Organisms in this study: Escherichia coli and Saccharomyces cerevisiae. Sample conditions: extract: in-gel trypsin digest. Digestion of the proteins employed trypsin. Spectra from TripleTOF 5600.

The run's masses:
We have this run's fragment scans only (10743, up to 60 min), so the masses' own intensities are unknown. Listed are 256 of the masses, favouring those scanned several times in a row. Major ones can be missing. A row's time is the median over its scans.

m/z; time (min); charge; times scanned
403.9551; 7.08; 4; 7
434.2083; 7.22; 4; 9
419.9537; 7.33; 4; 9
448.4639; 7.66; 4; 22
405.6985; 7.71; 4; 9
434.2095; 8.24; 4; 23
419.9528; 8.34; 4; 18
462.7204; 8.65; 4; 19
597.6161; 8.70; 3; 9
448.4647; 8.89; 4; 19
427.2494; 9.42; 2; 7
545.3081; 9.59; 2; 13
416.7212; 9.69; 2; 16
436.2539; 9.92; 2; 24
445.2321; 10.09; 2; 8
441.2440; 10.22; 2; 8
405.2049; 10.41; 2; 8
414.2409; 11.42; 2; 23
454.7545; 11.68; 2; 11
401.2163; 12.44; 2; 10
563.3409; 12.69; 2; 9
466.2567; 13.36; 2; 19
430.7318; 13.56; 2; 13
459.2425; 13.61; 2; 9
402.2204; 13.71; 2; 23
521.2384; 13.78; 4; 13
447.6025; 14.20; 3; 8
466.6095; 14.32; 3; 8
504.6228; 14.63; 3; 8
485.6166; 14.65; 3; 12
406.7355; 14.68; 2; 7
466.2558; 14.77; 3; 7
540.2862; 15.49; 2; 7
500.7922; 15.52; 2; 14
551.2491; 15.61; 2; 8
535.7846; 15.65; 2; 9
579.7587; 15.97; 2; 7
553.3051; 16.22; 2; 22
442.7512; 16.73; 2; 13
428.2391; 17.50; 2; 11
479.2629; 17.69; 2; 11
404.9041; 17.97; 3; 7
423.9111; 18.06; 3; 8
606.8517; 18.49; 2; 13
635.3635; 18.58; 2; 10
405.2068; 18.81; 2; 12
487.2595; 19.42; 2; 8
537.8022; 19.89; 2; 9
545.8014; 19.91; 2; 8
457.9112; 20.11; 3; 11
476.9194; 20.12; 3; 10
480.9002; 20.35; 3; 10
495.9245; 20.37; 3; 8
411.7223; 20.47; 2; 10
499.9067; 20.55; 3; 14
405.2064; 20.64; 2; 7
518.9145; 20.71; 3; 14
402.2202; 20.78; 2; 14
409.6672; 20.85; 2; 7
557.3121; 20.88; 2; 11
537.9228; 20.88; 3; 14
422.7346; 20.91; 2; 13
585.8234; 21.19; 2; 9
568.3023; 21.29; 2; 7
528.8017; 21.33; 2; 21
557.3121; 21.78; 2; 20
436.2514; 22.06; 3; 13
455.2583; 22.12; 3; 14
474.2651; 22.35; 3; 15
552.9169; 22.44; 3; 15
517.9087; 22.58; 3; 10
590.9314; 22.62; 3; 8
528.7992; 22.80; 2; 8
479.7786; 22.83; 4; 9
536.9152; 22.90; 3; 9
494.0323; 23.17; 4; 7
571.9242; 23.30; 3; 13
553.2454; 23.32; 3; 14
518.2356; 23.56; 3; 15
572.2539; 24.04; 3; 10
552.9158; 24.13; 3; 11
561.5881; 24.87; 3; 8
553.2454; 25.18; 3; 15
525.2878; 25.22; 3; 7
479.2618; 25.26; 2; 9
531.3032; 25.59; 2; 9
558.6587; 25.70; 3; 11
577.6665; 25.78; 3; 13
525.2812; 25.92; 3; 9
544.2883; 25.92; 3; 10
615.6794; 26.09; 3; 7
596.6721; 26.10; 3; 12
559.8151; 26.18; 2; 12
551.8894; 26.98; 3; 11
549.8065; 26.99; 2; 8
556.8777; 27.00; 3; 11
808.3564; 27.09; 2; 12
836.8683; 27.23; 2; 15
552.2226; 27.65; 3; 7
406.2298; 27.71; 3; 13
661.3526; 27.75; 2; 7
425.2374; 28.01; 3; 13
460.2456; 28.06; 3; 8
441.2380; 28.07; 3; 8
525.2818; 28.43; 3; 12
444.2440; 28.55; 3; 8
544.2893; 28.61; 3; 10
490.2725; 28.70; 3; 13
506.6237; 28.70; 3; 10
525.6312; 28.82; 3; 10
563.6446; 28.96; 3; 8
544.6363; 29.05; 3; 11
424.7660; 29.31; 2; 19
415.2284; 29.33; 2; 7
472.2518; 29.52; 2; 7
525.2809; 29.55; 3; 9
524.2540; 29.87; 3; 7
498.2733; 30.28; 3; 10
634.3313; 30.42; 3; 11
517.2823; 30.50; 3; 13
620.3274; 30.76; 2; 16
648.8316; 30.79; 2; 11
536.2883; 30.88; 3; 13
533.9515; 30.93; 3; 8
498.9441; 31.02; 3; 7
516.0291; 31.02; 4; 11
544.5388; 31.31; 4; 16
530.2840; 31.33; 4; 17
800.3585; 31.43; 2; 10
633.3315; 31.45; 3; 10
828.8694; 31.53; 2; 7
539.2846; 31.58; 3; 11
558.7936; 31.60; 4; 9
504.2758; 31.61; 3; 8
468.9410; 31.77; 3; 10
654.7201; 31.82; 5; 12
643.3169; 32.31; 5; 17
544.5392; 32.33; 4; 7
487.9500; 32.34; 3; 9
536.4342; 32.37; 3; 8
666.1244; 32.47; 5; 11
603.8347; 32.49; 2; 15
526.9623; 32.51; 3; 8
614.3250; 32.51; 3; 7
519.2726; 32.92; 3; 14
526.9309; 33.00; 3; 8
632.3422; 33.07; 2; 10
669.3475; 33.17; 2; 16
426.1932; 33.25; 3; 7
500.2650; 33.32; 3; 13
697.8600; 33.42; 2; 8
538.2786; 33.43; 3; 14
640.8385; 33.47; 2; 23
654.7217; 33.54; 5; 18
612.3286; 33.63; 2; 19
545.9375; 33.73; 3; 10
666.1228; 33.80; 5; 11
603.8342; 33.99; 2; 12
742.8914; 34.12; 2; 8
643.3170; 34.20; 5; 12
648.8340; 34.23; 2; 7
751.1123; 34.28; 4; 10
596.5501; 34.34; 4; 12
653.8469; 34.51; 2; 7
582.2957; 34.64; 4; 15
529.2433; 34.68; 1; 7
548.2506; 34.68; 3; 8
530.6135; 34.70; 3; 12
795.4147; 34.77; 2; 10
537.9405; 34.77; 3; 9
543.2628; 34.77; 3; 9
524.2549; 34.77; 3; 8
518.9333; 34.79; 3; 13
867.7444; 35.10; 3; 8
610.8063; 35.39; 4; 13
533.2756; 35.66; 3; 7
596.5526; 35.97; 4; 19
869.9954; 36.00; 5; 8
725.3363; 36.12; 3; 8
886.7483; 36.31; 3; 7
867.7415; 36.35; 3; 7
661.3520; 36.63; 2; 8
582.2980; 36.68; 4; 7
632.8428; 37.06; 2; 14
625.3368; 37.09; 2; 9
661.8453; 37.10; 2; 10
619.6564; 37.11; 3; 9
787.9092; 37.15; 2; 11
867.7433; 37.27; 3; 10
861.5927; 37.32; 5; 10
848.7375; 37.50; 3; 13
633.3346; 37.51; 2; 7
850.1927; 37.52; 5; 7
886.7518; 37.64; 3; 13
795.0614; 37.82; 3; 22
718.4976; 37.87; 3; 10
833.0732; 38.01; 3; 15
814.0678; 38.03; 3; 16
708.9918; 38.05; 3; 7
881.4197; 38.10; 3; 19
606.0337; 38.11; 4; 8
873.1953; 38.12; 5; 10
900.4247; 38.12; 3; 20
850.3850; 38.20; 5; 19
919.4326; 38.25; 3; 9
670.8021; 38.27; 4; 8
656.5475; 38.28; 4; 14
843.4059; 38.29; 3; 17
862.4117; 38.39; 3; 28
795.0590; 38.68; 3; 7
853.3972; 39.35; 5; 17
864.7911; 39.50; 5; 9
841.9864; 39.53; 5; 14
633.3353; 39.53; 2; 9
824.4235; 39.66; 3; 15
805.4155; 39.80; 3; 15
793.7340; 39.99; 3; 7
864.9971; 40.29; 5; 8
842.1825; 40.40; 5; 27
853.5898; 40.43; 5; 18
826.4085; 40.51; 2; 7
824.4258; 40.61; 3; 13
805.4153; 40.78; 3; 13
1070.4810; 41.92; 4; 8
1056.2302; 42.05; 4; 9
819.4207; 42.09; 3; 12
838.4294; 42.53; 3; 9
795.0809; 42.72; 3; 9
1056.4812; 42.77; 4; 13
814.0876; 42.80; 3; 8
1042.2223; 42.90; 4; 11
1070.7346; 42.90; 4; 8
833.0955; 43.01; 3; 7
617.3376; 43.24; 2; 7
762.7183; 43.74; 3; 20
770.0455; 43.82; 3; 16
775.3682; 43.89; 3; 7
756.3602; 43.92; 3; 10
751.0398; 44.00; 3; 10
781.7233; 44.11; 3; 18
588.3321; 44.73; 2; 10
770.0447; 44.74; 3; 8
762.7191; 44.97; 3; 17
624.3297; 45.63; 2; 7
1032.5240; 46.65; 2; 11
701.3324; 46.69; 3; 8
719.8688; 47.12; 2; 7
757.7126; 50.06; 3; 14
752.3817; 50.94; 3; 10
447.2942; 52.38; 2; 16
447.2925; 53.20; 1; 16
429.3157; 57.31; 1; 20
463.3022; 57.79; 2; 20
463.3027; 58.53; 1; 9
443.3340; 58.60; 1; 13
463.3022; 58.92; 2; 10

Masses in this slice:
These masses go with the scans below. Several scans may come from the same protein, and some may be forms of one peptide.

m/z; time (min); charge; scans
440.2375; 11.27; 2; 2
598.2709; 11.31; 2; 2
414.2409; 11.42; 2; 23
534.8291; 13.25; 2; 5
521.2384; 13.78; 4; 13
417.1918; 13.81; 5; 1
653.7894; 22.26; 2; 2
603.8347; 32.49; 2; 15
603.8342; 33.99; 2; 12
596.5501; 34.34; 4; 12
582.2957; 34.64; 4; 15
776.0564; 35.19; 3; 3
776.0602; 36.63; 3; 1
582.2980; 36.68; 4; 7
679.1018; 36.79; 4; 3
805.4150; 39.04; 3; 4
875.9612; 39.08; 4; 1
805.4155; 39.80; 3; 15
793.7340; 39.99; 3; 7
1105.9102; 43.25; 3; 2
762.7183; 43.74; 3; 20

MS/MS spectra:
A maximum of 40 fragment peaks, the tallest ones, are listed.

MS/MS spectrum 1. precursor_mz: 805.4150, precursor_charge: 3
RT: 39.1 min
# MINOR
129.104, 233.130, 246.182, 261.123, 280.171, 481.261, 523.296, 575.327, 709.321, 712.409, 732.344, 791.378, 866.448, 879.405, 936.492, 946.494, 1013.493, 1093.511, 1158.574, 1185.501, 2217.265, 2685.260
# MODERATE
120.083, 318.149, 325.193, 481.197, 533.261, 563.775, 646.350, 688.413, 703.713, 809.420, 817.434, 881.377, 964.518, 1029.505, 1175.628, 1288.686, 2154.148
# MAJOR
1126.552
Ions assigned: none
Rank 1: none found

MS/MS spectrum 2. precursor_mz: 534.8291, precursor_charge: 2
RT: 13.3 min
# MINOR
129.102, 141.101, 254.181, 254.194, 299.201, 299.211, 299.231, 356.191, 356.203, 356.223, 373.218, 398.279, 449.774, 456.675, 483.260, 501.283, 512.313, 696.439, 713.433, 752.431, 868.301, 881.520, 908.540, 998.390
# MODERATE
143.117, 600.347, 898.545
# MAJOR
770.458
Ions assigned:
- 373.218: y3 +PTR
- 501.283: y4 +Q
- 600.347: y5 +V
- 713.433: y6 +L
- 770.458: y7 +G
- 898.545: y8 +K
- 449.774: y8(2+)
- 299.211: b2 +[+57.0215]-IK
- 356.223: b3 +G
- 696.439: b6 +LVQ
- 356.191: y3-NH3
- 483.260: y4-H2O
- 752.431: y7-H2O
- 881.520: y8-NH3
- 143.117: a1
- 398.279: internal KGLV
Rank 1: [+57.0215]-IKGLVQPTR - favoured

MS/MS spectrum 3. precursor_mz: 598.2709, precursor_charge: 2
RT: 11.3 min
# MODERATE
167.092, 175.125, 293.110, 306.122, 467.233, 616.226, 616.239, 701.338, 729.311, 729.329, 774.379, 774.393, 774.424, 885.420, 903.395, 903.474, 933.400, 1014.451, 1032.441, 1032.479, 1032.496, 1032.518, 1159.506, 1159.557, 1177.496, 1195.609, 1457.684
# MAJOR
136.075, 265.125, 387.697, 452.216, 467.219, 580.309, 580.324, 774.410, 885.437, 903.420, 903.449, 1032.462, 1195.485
Ions assigned:
- 467.219: y3 +YER
- 580.309: y4 +L
- 774.393: y5 +H[+57.0215]
- 387.697: y5(2+)
- 903.420: y6 +E
- 452.216: y6(2+)
- 1032.479: y7 +E
- 293.110: b2 +YE
- 616.239: b4 +EH[+57.0215]
- 729.329: b5 +L
- 885.420: y6-H2O
- 1014.451: y7-H2O
- 136.075: imm. Y
Rank 1: YEEH[+57.0215]LYER - probable

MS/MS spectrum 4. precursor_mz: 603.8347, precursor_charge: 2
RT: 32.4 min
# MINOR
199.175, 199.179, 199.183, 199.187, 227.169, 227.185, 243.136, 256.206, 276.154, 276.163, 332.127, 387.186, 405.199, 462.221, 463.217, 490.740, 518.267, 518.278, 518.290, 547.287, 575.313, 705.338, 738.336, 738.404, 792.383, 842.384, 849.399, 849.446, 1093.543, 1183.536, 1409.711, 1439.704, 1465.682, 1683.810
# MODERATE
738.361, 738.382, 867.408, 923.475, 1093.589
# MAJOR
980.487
Ions assigned:
- 276.154: y2 +EK
- 405.199: y3 +E
- 518.278: y4 +L
- 867.408: y6 +E[+57.0215]Y
- 980.487: y7 +L
- 490.740: y7(2+)
- 1093.589: y8 +L
- 547.287: y8(2+)
- 387.186: y3-H2O
- 849.399: y6-H2O
- 199.179: a2
- 463.217: internal LE[+57.0215]Y
Rank 1: LLLE[+57.0215]YLEEK - outside chance / LLLEYLE[+57.0215]EK - outside chance
The peaks do not settle the modification site.

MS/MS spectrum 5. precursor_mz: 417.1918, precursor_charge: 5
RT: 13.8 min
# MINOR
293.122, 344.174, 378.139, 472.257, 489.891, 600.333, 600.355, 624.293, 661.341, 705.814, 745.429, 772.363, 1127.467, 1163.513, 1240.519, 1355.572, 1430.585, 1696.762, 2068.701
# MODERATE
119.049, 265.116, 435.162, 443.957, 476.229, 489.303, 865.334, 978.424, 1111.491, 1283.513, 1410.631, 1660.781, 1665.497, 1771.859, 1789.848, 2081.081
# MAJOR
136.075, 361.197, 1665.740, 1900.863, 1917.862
Ions assigned:
- 361.197: y2 +WR
- 489.303: y3 +K
- 661.341: y5 +GD
- 624.293: y9(2+)
- 1410.631: y10 +Y
- 705.814: y10(2+)
- 1660.781: y12 +HL
- 1789.848: y13 +E
- 344.174: y2-NH3
- 772.363: y6-H2O
- 1900.863: y14-H2O
- 265.116: a2
- 136.075: imm. Y
Rank 1: YEEHLYERD[+57.0215]EGDKWR - outside chance / YEEHLYE[+57.0215]RDEGDKWR - outside chance / YEEHLYERDE[+57.0215]GDKWR - outside chance / YEEHLYERDEGD[+57.0215]KWR - outside chance
The peaks do not settle the modification site.

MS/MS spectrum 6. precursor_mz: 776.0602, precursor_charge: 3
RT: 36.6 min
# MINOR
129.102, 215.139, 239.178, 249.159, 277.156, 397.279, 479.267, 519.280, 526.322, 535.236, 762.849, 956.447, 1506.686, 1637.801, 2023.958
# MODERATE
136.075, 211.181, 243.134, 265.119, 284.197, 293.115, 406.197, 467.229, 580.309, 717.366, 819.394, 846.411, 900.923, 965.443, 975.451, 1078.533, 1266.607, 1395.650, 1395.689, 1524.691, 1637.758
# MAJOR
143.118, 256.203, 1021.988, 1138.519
Ions assigned:
- 467.229: y3 +YER
- 580.309: y4 +L
- 717.366: y5 +H
- 846.411: y6 +E
- 975.451: y7 +E
- 1138.519: y8 +Y
- 1266.607: y9 +K
- 1395.650: y10 +E
- 1524.691: y11 +E
- 762.849: y11(2+)
- 819.394: y12(2+) +L
- 900.923: y13(2+) +Y
- 965.443: y14(2+) +E
- 1021.988: y15(2+) +L
- 1078.533: y16(2+) +L
- 284.197: b2 +[+57.0215]-LL
- 397.279: b3 +L
- 526.322: b4 +E
- 1506.686: y11-H2O
- 956.447: y14-H2O(2+)
- 143.118: a1
- 256.203: a2
- 215.139: internal LE-CO
- 243.134: internal LE
- 249.159: internal YL-CO
- 265.119: internal EY-CO
- 277.156: internal YL
- 293.115: internal EY
- 406.197: internal LEY
- 519.280: internal LLEY
- 535.236: internal EYLE
- 136.075: imm. Y
Rank 1: [+57.0215]-LLLEYLEEKYEEHLYER - favoured

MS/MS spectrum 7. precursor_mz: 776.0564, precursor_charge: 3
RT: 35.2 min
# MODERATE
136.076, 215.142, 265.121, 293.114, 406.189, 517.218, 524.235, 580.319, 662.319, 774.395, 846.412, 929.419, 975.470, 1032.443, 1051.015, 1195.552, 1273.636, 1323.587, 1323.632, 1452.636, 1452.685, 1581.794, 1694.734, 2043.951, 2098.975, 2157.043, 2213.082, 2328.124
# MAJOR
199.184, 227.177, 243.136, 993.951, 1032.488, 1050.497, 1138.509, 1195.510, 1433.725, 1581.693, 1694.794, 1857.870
Ions assigned:
- 580.319: y4
- 846.412: y6 +EH
- 1032.488: y7 +E[+57.0215]
- 1195.552: y8 +Y
- 1323.632: y9 +K
- 662.319: y9(2+)
- 1452.685: y10 +E
- 1581.693: y11 +E
- 1694.794: y12 +L
- 1857.870: y13 +Y
- 929.419: y13(2+)
- 993.951: y14(2+) +E
- 1050.497: y15(2+) +L
- 2213.082: y16 +L
- 227.177: b2 +LL
- 199.184: a2
- 243.136: internal LE
- 265.121: internal EY-CO
- 293.114: internal EY
- 136.076: imm. Y
Rank 1: LLLEYLEEKYE[+57.0215]EHLYER - uncertain / LLLEYLEEKYEEH[+57.0215]LYER - outside chance / LLLEYLEEK[+57.0215]YEEHLYER - outside chance
The peaks do not settle the modification site.

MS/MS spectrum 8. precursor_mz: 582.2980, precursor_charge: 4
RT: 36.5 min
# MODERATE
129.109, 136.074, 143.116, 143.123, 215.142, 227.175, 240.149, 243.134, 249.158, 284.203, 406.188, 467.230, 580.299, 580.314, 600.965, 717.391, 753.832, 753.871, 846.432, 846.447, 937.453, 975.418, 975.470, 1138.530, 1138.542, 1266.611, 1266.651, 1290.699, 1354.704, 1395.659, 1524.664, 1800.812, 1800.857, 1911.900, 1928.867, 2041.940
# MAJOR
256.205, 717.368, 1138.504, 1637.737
Ions assigned:
- 467.230: y3 +YER
- 580.314: y4 +L
- 717.368: y5 +H
- 846.432: y6 +E
- 975.470: y7 +E
- 1138.504: y8 +Y
- 1266.611: y9 +K
- 1395.659: y10 +E
- 1800.857: y13 +YLE
- 600.965: y13(3+)
- 284.203: b2 +[+57.0215]-LL
- 753.832: y11-H2O(2+)
- 1911.900: y14-H2O
- 143.116: a1
- 256.205: a2
- 215.142: internal LE-CO
- 227.175: internal LL
- 243.134: internal LE
- 136.074: imm. Y
Rank 1: [+57.0215]-LLLEYLEEKYEEHLYER - outside chance / LLLE[+57.0215]YLEEKYEEHLYER - outside chance / LLLEYLE[+57.0215]EKYEEHLYER - outside chance / LLLEYLEE[+57.0215]KYEEHLYER - outside chance
The peaks do not settle the modification site.

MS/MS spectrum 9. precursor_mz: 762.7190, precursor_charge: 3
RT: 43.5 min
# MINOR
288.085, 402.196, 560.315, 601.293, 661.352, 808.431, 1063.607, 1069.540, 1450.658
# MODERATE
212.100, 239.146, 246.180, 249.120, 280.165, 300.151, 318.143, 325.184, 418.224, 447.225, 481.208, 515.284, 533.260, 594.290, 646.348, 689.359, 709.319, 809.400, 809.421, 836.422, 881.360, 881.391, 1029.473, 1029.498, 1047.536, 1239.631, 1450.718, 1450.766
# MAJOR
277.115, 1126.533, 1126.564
Ions assigned: none
Rank 1: no reliable match

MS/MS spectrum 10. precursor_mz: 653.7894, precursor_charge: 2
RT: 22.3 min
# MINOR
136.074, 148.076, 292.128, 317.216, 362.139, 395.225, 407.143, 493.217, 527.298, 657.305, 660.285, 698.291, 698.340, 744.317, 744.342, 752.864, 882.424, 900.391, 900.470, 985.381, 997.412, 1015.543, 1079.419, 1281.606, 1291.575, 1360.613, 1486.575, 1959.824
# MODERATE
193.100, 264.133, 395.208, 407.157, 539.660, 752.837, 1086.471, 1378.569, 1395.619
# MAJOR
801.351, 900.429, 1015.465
Ions assigned:
- 395.208: y3 +YGR
- 657.305: y5 +FD
- 744.342: y6 +S
- 801.351: y7 +G
- 900.429: y8 +V
- 1015.465: y9 +D
- 1086.471: y10 +A
- 292.128: b2 +[+57.0215]-YA
- 407.157: b3 +D
- 493.217: y4-NH3
- 882.424: y8-H2O
- 193.100: a1
- 264.133: a2
- 136.074: imm. Y
Rank 1: [+57.0215]-YADVGSFDYGR - probable

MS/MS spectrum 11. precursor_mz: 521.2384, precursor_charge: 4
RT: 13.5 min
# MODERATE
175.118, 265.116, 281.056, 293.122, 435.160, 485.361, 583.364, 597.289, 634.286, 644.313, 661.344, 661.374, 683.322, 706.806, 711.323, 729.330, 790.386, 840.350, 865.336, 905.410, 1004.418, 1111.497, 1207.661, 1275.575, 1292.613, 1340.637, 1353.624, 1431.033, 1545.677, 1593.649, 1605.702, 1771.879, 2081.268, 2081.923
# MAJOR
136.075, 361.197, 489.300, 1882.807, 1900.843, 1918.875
Ions assigned:
- 175.118: y1 +R
- 361.197: y2 +W
- 489.300: y3 +K
- 661.344: y5 +GD
- 790.386: y6 +E
- 905.410: y7 +D
- 1353.624: y10 +YER
- 729.330: b5
- 1593.649: b12
- 644.313: y5-NH3
- 711.323: b5-H2O
- 2081.923: p
- 136.075: imm. Y
Rank 1: [+57.0215]-YEEHLYERDEGDKWR - uncertain / YEEH[+57.0215]LYERDEGDKWR - outside chance / YE[+57.0215]EHLYERDEGDKWR - outside chance / YEE[+57.0215]HLYERDEGDKWR - outside chance
The peaks do not settle the modification site.

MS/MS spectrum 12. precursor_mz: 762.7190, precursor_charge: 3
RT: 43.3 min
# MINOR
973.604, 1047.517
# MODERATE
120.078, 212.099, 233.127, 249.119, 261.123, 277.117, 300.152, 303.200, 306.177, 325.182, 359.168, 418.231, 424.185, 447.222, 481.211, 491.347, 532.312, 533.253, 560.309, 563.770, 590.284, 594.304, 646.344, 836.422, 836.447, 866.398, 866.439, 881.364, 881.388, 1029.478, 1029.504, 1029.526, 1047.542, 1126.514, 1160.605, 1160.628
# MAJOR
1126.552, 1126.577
Ions assigned:
- 418.231: y4
- 590.284: y5 +D[+57.0215]
- 866.439: y7 +YI
- 1029.478: y8 +Y
- 1126.552: y9 +P
- 563.770: y9(2+)
- 277.117: b2 +FE
- 447.222: b4 +LG
- 560.309: b5 +L
- 836.422: b7 +EF
- 1047.517: b9 +PN
- 1160.605: b10 +L
- 1029.504: b9-H2O
- 249.119: a2
- 532.312: a5
- 233.127: internal PY-CO
- 261.123: internal PY
- 424.185: internal PYY
- 120.078: imm. F
Rank 1: FELGLEFPNLPYYID[+57.0215]GDVK - outside chance

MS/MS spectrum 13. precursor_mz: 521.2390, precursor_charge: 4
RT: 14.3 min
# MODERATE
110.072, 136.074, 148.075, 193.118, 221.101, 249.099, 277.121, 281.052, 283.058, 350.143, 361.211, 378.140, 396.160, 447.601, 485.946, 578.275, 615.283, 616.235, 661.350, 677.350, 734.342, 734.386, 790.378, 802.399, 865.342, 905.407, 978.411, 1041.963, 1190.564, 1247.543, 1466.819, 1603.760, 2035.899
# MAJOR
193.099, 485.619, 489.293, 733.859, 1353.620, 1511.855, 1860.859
Ions assigned:
- 489.293: y3 +KWR
- 661.350: y5 +GD
- 790.378: y6 +E
- 905.407: y7 +D
- 1190.564: y9 +ER
- 1353.620: y10 +Y
- 733.859: y11(2+) +L
- 1603.760: y12 +H
- 802.399: y12(2+)
- 578.275: y13(3+) +E
- 616.235: b4
- 193.099: a1
- 110.072: imm. H
- 136.074: imm. Y
Rank 1: [+57.0215]-YEEHLYERDEGDKWR - uncertain / YE[+57.0215]EHLYERDEGDKWR - outside chance / YEE[+57.0215]HLYERDEGDKWR - outside chance / YEEH[+57.0215]LYERDEGDKWR - outside chance
The peaks do not settle the modification site.

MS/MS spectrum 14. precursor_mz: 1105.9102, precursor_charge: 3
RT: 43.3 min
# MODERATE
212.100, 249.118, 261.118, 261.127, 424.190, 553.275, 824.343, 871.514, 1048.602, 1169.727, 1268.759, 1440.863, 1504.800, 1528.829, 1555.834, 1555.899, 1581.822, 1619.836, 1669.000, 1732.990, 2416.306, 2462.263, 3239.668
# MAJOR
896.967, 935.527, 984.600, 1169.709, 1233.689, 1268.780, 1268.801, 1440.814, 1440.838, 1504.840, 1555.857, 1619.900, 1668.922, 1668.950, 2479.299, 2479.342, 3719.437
Ions assigned:
- 1048.602: y9
- 1233.689: y10 +K[+57.0215]
- 1504.800: y13 +GDV
- 1619.836: y14 +D
- 1440.814: y13-CH4SO
- 1555.834: y14-CH4SO
- 1668.922: y15-CH4SO
- 2462.263: y21-H2O
Rank 1: FELGLEFPNLPYYIDGDVK[+57.0215]LTQSM[+15.9949]AIIR - outside chance

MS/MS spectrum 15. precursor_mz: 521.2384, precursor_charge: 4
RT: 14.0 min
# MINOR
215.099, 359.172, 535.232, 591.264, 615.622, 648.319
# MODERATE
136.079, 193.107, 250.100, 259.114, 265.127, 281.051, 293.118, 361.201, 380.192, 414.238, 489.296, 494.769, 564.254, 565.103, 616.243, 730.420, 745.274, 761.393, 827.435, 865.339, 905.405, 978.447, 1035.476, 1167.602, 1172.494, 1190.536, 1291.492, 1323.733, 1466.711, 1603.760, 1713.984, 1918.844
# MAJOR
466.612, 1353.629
Ions assigned:
- 361.201: y2 +WR
- 489.296: y3 +K
- 905.405: y7
- 1190.536: y9 +ER
- 1353.629: y10 +Y
- 1466.711: y11 +L
- 1918.844: y14 +EEH[+57.0215]
- 293.118: b2 +YE
- 616.243: b4 +EH[+57.0215]
- 136.079: imm. Y
Rank 1: YEEH[+57.0215]LYERDEGDKWR - outside chance / YEE[+57.0215]HLYERDEGDKWR - outside chance / [+57.0215]-YEEHLYERDEGDKWR - outside chance
The peaks do not settle the modification site.

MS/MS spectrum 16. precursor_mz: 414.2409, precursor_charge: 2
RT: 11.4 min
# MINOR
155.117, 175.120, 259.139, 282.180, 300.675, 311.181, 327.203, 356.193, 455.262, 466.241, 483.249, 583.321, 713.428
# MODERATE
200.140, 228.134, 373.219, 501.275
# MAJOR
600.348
Ions assigned:
- 175.120: y1 +R
- 373.219: y3 +PT
- 501.275: y4 +Q
- 600.348: y5 +V
- 300.675: y5(2+)
- 713.428: y6 +L
- 228.134: b2 +[+57.0215]-GL
- 327.203: b3 +V
- 455.262: b4 +Q
- 259.139: y2-NH3
- 356.193: y3-NH3
- 583.321: y5-NH3
- 200.140: a2
Rank 1: [+57.0215]-GLVQPTR - probable

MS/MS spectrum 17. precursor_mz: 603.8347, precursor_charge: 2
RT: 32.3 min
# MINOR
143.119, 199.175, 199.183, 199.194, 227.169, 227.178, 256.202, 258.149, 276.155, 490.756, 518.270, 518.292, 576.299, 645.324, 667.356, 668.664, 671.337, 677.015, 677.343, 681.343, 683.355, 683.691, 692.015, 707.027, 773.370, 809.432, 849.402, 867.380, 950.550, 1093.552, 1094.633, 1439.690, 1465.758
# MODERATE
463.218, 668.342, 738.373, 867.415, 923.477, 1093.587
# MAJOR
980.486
Ions assigned:
- 276.155: y2 +EK
- 518.292: y4 +LE
- 681.343: y5 +Y
- 867.415: y6 +E[+57.0215]
- 980.486: y7 +L
- 490.756: y7(2+)
- 1093.587: y8 +L
- 227.178: b2 +LL
- 258.149: y2-H2O
- 849.402: y6-H2O
- 199.183: a2
Rank 1: LLLE[+57.0215]YLEEK - outside chance / LLLEYLE[+57.0215]EK - outside chance
The peaks do not settle the modification site.

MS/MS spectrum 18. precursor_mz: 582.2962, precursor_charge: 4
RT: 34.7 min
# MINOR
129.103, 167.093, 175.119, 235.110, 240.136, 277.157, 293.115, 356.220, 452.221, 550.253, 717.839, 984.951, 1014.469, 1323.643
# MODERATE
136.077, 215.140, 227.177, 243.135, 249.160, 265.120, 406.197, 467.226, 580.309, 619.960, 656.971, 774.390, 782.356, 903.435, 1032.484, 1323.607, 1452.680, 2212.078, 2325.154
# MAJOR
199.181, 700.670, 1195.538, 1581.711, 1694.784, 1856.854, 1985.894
Compared with scan 3, this peptide measures about 1130.63 Da heavier. Recurring here: scan 3's y3, y4, y5, y6, y6(2+) and y7.
Ions assigned:
- 175.119: y1 +R
- 467.226: y3 +YE
- 580.309: y4 +L
- 774.390: y5 +H[+57.0215]
- 903.435: y6 +E
- 452.221: y6(2+)
- 1032.484: y7 +E
- 1195.538: y8 +Y
- 1323.643: y9 +K
- 1452.680: y10 +E
- 1581.711: y11 +E
- 619.960: y13(3+) +YL
- 700.670: y15(3+) +LE
- 227.177: b2 +LL
- 1014.469: y7-H2O
- 717.839: y10-H2O(2+)
- 782.356: y11-H2O(2+)
- 984.951: y14-H2O(2+)
- 199.181: a2
- 215.140: internal LE-CO
- 243.135: internal LE
- 249.160: internal YL-CO
- 265.120: internal EY-CO
- 277.157: internal YL
- 293.115: internal EY
- 356.220: internal LLE
- 406.197: internal LEY
- 550.253: internal EEKY
- 136.077: imm. Y
Rank 1: LLLEYLEEKYEEH[+57.0215]LYER - probable

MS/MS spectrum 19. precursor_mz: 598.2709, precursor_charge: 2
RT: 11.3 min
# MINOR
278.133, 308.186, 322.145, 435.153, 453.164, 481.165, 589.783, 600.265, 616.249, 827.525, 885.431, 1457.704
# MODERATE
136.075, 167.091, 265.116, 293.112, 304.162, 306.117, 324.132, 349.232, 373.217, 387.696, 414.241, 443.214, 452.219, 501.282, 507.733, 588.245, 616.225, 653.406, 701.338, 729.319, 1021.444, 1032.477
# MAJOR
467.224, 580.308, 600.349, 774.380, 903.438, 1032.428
Same precursor as scan 3 and at about the same time. Recurring here: scan 3's b5, y3, y4, y5, y5(2+), y6, y6(2+) and y7.
Ions assigned:
- 304.162: y2 +ER
- 467.224: y3 +Y
- 580.308: y4 +L
- 774.380: y5 +H[+57.0215]
- 387.696: y5(2+)
- 903.438: y6 +E
- 452.219: y6(2+)
- 1032.477: y7 +E
- 293.112: b2 +YE
- 616.225: b4 +EH[+57.0215]
- 729.319: b5 +L
- 1021.444: b7 +YE
- 885.431: y6-H2O
- 443.214: y6-H2O(2+)
- 507.733: y7-H2O(2+)
- 265.116: a2
- 306.117: internal EH[+57.0215]-H2O
- 324.132: internal EH[+57.0215]
- 136.075: imm. Y
Rank 1: YEEH[+57.0215]LYER - favoured

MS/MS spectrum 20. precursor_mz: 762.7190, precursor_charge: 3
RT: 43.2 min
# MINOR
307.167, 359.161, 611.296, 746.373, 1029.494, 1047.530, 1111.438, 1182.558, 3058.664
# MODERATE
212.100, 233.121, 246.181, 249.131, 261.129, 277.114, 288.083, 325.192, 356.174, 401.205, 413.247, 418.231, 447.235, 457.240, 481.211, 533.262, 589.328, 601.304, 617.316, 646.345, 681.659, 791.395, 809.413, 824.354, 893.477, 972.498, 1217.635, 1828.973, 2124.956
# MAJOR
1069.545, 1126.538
Ions assigned: none
Rank 1: none found

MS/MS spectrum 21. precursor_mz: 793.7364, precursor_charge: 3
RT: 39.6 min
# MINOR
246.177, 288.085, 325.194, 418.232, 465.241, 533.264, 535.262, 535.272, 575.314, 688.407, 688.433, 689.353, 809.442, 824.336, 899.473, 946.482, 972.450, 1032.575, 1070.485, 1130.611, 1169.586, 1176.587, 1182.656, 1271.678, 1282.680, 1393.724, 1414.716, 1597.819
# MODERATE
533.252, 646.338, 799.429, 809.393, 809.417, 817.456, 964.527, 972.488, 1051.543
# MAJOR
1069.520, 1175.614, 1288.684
Ions assigned: none
Rank 1: unassigned

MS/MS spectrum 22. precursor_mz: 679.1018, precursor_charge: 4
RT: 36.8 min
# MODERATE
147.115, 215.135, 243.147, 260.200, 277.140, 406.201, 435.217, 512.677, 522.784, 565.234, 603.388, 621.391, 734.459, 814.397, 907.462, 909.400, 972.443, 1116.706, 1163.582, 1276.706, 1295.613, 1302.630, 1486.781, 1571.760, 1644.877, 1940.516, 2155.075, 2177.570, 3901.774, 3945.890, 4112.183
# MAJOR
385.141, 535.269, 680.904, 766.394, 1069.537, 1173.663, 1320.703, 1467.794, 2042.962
Ions assigned: none
Rank 1: not identified

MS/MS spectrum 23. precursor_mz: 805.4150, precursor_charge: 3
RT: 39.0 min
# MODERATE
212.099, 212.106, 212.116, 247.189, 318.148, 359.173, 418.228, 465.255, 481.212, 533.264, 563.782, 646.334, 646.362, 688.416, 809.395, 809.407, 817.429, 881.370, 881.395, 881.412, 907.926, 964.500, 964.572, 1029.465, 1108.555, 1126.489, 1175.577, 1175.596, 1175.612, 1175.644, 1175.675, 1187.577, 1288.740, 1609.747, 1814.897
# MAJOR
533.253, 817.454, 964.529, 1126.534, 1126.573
Ions assigned: none
Rank 1: no reliable match

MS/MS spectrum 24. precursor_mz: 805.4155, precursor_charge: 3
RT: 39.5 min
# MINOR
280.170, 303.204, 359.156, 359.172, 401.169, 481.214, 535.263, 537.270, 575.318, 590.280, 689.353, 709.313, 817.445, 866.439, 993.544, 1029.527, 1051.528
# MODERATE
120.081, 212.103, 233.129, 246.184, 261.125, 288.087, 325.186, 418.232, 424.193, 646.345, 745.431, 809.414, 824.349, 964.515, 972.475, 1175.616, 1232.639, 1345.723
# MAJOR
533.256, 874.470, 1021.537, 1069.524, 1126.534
Ions assigned:
- 246.184: y2 +VK
- 418.232: y4 +GD
- 533.256: y5 +D
- 646.345: y6 +I
- 809.414: y7 +Y
- 972.475: y8 +Y
- 1069.524: y9 +P
- 535.263: y9(2+)
- 575.318: b4
- 745.431: b6 +GL
- 874.470: b7 +E
- 1021.537: b8 +F
- 1232.639: b10 +PN
- 1345.723: b11 +L
- 1051.528: y9-H2O
- 993.544: a8
- 212.103: internal PN
- 233.129: internal PY-CO
- 261.125: internal PY
- 288.087: internal DGD
- 325.186: internal PNL
- 359.172: internal FPN
- 401.169: internal IDGD
- 537.270: internal LPYY
- 120.081: imm. F
Rank 1: K[+57.0215]FELGLEFPNLPYYIDGDVK - outside chance / KFE[+57.0215]LGLEFPNLPYYIDGDVK - outside chance / [+57.0215]-KFELGLEFPNLPYYIDGDVK - outside chance
The peaks do not settle the modification site.

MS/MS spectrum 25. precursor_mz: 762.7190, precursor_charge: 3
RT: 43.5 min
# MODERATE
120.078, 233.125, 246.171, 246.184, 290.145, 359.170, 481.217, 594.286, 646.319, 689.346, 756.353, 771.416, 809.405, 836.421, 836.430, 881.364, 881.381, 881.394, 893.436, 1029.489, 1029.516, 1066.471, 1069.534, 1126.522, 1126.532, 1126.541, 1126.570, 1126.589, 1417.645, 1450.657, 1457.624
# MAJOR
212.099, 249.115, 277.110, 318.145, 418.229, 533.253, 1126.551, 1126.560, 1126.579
Ions assigned: none
Rank 1: none found

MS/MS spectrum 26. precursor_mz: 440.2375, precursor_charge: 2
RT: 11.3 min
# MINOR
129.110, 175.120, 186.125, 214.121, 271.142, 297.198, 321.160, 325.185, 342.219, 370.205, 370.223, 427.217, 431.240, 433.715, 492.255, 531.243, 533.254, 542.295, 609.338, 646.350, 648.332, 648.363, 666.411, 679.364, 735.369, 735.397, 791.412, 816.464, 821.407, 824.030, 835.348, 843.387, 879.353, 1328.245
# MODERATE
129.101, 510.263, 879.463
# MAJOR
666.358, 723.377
Ions assigned:
- 175.120: y1 +R
- 510.263: y4 +ATY
- 609.338: y5 +V
- 666.358: y6 +G
- 723.377: y7 +G
- 214.121: b2 +[+57.0215]-VG
- 271.142: b3 +G
- 370.205: b4 +V
- 542.295: b6 +AT
- 321.160: y2-NH3
- 492.255: y4-H2O
- 129.101: a1
- 186.125: a2
- 431.240: p-H2O(2+)
Rank 1: [+57.0215]-VGGVATYR - probable

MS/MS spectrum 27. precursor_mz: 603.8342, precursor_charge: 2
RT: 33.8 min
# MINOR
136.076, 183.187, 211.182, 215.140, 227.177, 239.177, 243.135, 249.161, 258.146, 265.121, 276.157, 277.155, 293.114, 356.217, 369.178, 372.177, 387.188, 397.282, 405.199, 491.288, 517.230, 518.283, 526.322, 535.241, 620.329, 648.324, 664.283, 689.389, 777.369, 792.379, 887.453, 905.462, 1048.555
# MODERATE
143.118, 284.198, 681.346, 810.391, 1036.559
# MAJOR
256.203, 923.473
Ions assigned:
- 276.157: y2 +EK
- 405.199: y3 +E
- 518.283: y4 +L
- 681.346: y5 +Y
- 810.391: y6 +E
- 923.473: y7 +L
- 1036.559: y8 +L
- 284.198: b2 +[+57.0215]-LL
- 397.282: b3 +L
- 526.322: b4 +E
- 689.389: b5 +Y
- 258.146: y2-H2O
- 387.188: y3-H2O
- 792.379: y6-H2O
- 905.462: y7-H2O
- 143.118: a1
- 256.203: a2
- 215.140: internal LE-CO
- 227.177: internal LL
- 243.135: internal LE
- 249.161: internal YL-CO
- 265.121: internal EY-CO
- 277.155: internal YL
- 293.114: internal EY
- 356.217: internal LLE
- 372.177: internal LEE
- 535.241: internal EYLE
- 136.076: imm. Y
Rank 1: [+57.0215]-LLLEYLEEK - favoured

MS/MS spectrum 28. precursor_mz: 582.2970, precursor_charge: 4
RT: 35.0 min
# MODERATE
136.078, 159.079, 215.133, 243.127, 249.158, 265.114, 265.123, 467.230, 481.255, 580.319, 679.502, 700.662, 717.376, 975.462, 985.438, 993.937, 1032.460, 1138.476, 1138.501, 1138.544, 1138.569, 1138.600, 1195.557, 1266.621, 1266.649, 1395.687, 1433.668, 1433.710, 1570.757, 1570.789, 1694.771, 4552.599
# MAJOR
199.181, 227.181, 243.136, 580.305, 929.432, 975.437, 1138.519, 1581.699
Ions assigned:
- 467.230: y3 +YER
- 580.305: y4 +L
- 717.376: y5 +H
- 975.462: y7 +EE
- 1138.519: y8 +Y
- 1266.621: y9 +K
- 1581.699: y11 +EE[+57.0215]
- 1694.771: y12 +L
- 929.432: y13(2+) +Y
- 700.662: y15(3+) +LE
- 985.438: y14-NH3(2+)
- 199.181: a2
- 243.136: internal LE
- 136.078: imm. Y
Rank 1: LLLEYLEE[+57.0215]KYEEHLYER - outside chance / LLLEYLE[+57.0215]EKYEEHLYER - outside chance / LLLEYLEEK[+57.0215]YEEHLYER - outside chance
The peaks do not settle the modification site.

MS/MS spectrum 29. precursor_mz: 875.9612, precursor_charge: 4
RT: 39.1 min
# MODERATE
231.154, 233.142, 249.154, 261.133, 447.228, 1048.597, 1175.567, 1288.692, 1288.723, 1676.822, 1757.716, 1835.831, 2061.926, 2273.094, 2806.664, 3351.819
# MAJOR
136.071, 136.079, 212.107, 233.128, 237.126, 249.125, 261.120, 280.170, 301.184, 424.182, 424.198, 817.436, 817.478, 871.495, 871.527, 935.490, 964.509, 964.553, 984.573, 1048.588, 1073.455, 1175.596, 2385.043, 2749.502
Ions assigned:
- 935.490: y8
- 1048.588: y9 +L
- 1676.822: y14
- 817.436: b7
- 964.509: b8 +F
- 1175.596: b10 +PN
- 1288.692: b11 +L
- 871.495: y8-CH4SO
- 984.573: y9-CH4SO
- 424.182: internal PYY
Rank 1: KFELGLEFPNLPYYIDGDVK[+114.0317]LTQSM[+15.9949]AIIR - uncertain

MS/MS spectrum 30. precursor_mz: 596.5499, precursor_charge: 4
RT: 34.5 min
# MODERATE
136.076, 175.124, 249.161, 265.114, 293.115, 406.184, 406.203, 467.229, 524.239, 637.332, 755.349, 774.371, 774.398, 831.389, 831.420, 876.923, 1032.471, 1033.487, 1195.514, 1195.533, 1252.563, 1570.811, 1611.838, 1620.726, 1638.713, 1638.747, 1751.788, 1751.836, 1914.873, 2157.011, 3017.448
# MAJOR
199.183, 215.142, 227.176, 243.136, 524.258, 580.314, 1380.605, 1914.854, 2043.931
Ions assigned: none
Rank 1: unknown

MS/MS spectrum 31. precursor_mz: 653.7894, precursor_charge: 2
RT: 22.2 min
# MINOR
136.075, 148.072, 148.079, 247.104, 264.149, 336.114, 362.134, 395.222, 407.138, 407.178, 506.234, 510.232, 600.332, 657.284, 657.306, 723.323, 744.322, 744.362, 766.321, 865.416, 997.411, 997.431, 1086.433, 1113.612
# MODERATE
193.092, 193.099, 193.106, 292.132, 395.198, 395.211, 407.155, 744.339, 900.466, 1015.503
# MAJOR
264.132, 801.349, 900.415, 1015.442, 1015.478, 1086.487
The same precursor as scan 10 and at about the same time. Recurring here: scan 10's b3, y3, y5, y6, y7, y8, y9 and y10.
Ions assigned:
- 395.198: y3 +YGR
- 510.232: y4 +D
- 657.306: y5 +F
- 744.339: y6 +S
- 801.349: y7 +G
- 900.415: y8 +V
- 1015.442: y9 +D
- 1086.487: y10 +A
- 292.132: b2 +[+57.0215]-YA
- 407.155: b3 +D
- 506.234: b4 +V
- 997.431: y9-H2O
- 193.099: a1
- 264.132: a2
- 136.075: imm. Y
Rank 1: [+57.0215]-YADVGSFDYGR - favoured

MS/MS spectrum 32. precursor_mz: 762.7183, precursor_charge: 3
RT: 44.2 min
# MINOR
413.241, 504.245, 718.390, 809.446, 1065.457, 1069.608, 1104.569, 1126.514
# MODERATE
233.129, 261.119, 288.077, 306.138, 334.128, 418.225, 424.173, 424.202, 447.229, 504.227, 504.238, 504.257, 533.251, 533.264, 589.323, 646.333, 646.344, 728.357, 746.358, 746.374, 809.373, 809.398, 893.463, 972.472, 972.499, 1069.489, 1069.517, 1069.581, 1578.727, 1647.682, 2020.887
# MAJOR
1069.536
Ions assigned:
- 418.225: y4
- 533.251: y5 +D
- 646.344: y6 +I
- 809.398: y7 +Y
- 972.472: y8 +Y
- 1069.517: y9 +P
- 447.229: b3 +[+57.0215]-FEL
- 504.245: b4 +G
- 746.374: b6 +LE
- 728.357: b6-H2O
- 413.241: internal ELGL
Rank 1: [+57.0215]-FELGLEFPNLPYYIDGDVK - outside chance

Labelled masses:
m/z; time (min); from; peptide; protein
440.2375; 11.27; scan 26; [+57.0215]-VGGVATYR; ompF
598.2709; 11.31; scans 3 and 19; YEEH[+57.0215]LYER; Glutathione S-transferase class-mu 26 kDa isozyme (P08515)
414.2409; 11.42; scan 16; [+57.0215]-GLVQPTR; Glutathione S-transferase class-mu 26 kDa isozyme (P08515)
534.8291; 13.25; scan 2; [+57.0215]-IKGLVQPTR (uncertain); Glutathione S-transferase class-mu 26 kDa isozyme (P08515), if the peptide is right
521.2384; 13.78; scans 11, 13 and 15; [+57.0215]-YEEHLYERDEGDKWR (only a guess); Glutathione S-transferase class-mu 26 kDa isozyme (P08515), if the peptide is right
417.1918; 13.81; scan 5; YEEHLYERD[+57.0215]EGDKWR (only a guess); Glutathione S-transferase class-mu 26 kDa isozyme (P08515), if the peptide is right
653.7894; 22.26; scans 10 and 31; [+57.0215]-YADVGSFDYGR; ompF
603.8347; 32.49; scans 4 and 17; LLLE[+57.0215]YLEEK (only a guess); Glutathione S-transferase class-mu 26 kDa isozyme (P08515), if the peptide is right
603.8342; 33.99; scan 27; [+57.0215]-LLLEYLEEK (uncertain); Glutathione S-transferase class-mu 26 kDa isozyme (P08515), if the peptide is right
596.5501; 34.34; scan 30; not assigned; -
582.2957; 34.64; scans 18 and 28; LLLEYLEEKYEEH[+57.0215]LYER; Glutathione S-transferase class-mu 26 kDa isozyme (P08515)
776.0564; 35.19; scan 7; LLLEYLEEKYE[+57.0215]EHLYER (only a guess); Glutathione S-transferase class-mu 26 kDa isozyme (P08515), if the peptide is right
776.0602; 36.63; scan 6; [+57.0215]-LLLEYLEEKYEEHLYER (uncertain); Glutathione S-transferase class-mu 26 kDa isozyme (P08515), if the peptide is right
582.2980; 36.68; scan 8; [+57.0215]-LLLEYLEEKYEEHLYER (only a guess); Glutathione S-transferase class-mu 26 kDa isozyme (P08515), if the peptide is right
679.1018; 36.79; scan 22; not assigned; -
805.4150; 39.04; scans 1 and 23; not assigned; -
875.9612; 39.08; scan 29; KFELGLEFPNLPYYIDGDVK[+114.0317]LTQSM[+15.9949]AIIR (only a guess); Glutathione S-transferase class-mu 26 kDa isozyme (P08515), if the peptide is right
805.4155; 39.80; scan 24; K[+57.0215]FELGLEFPNLPYYIDGDVK (only a guess); Glutathione S-transferase class-mu 26 kDa isozyme (P08515), if the peptide is right
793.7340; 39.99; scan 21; not assigned; -
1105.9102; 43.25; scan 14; FELGLEFPNLPYYIDGDVK[+57.0215]LTQSM[+15.9949]AIIR (only a guess); Glutathione S-transferase class-mu 26 kDa isozyme (P08515), if the peptide is right
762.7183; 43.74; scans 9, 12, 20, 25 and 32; FELGLEFPNLPYYID[+57.0215]GDVK (only a guess); Glutathione S-transferase class-mu 26 kDa isozyme (P08515), if the peptide is right

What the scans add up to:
- Scans 3, 16 and 18: 3 peptides of Glutathione S-transferase class-mu 26 kDa isozyme (P08515, Schistosoma japonicum). These scans cover residues 12-35 of its 218 residues. Scans 2, 4, 5, 6, 7, 8, 11, 12, 13, 14, 15, 17, 19, 24, 27, 28, 29 and 32 may belong here too.
- Scans 10 and 26: 2 peptides of Outer membrane porin F (ompF, P02931, Escherichia coli). These scans cover residues 112-122 and 155-162 of its 362 residues. Scan 31 may belong here too.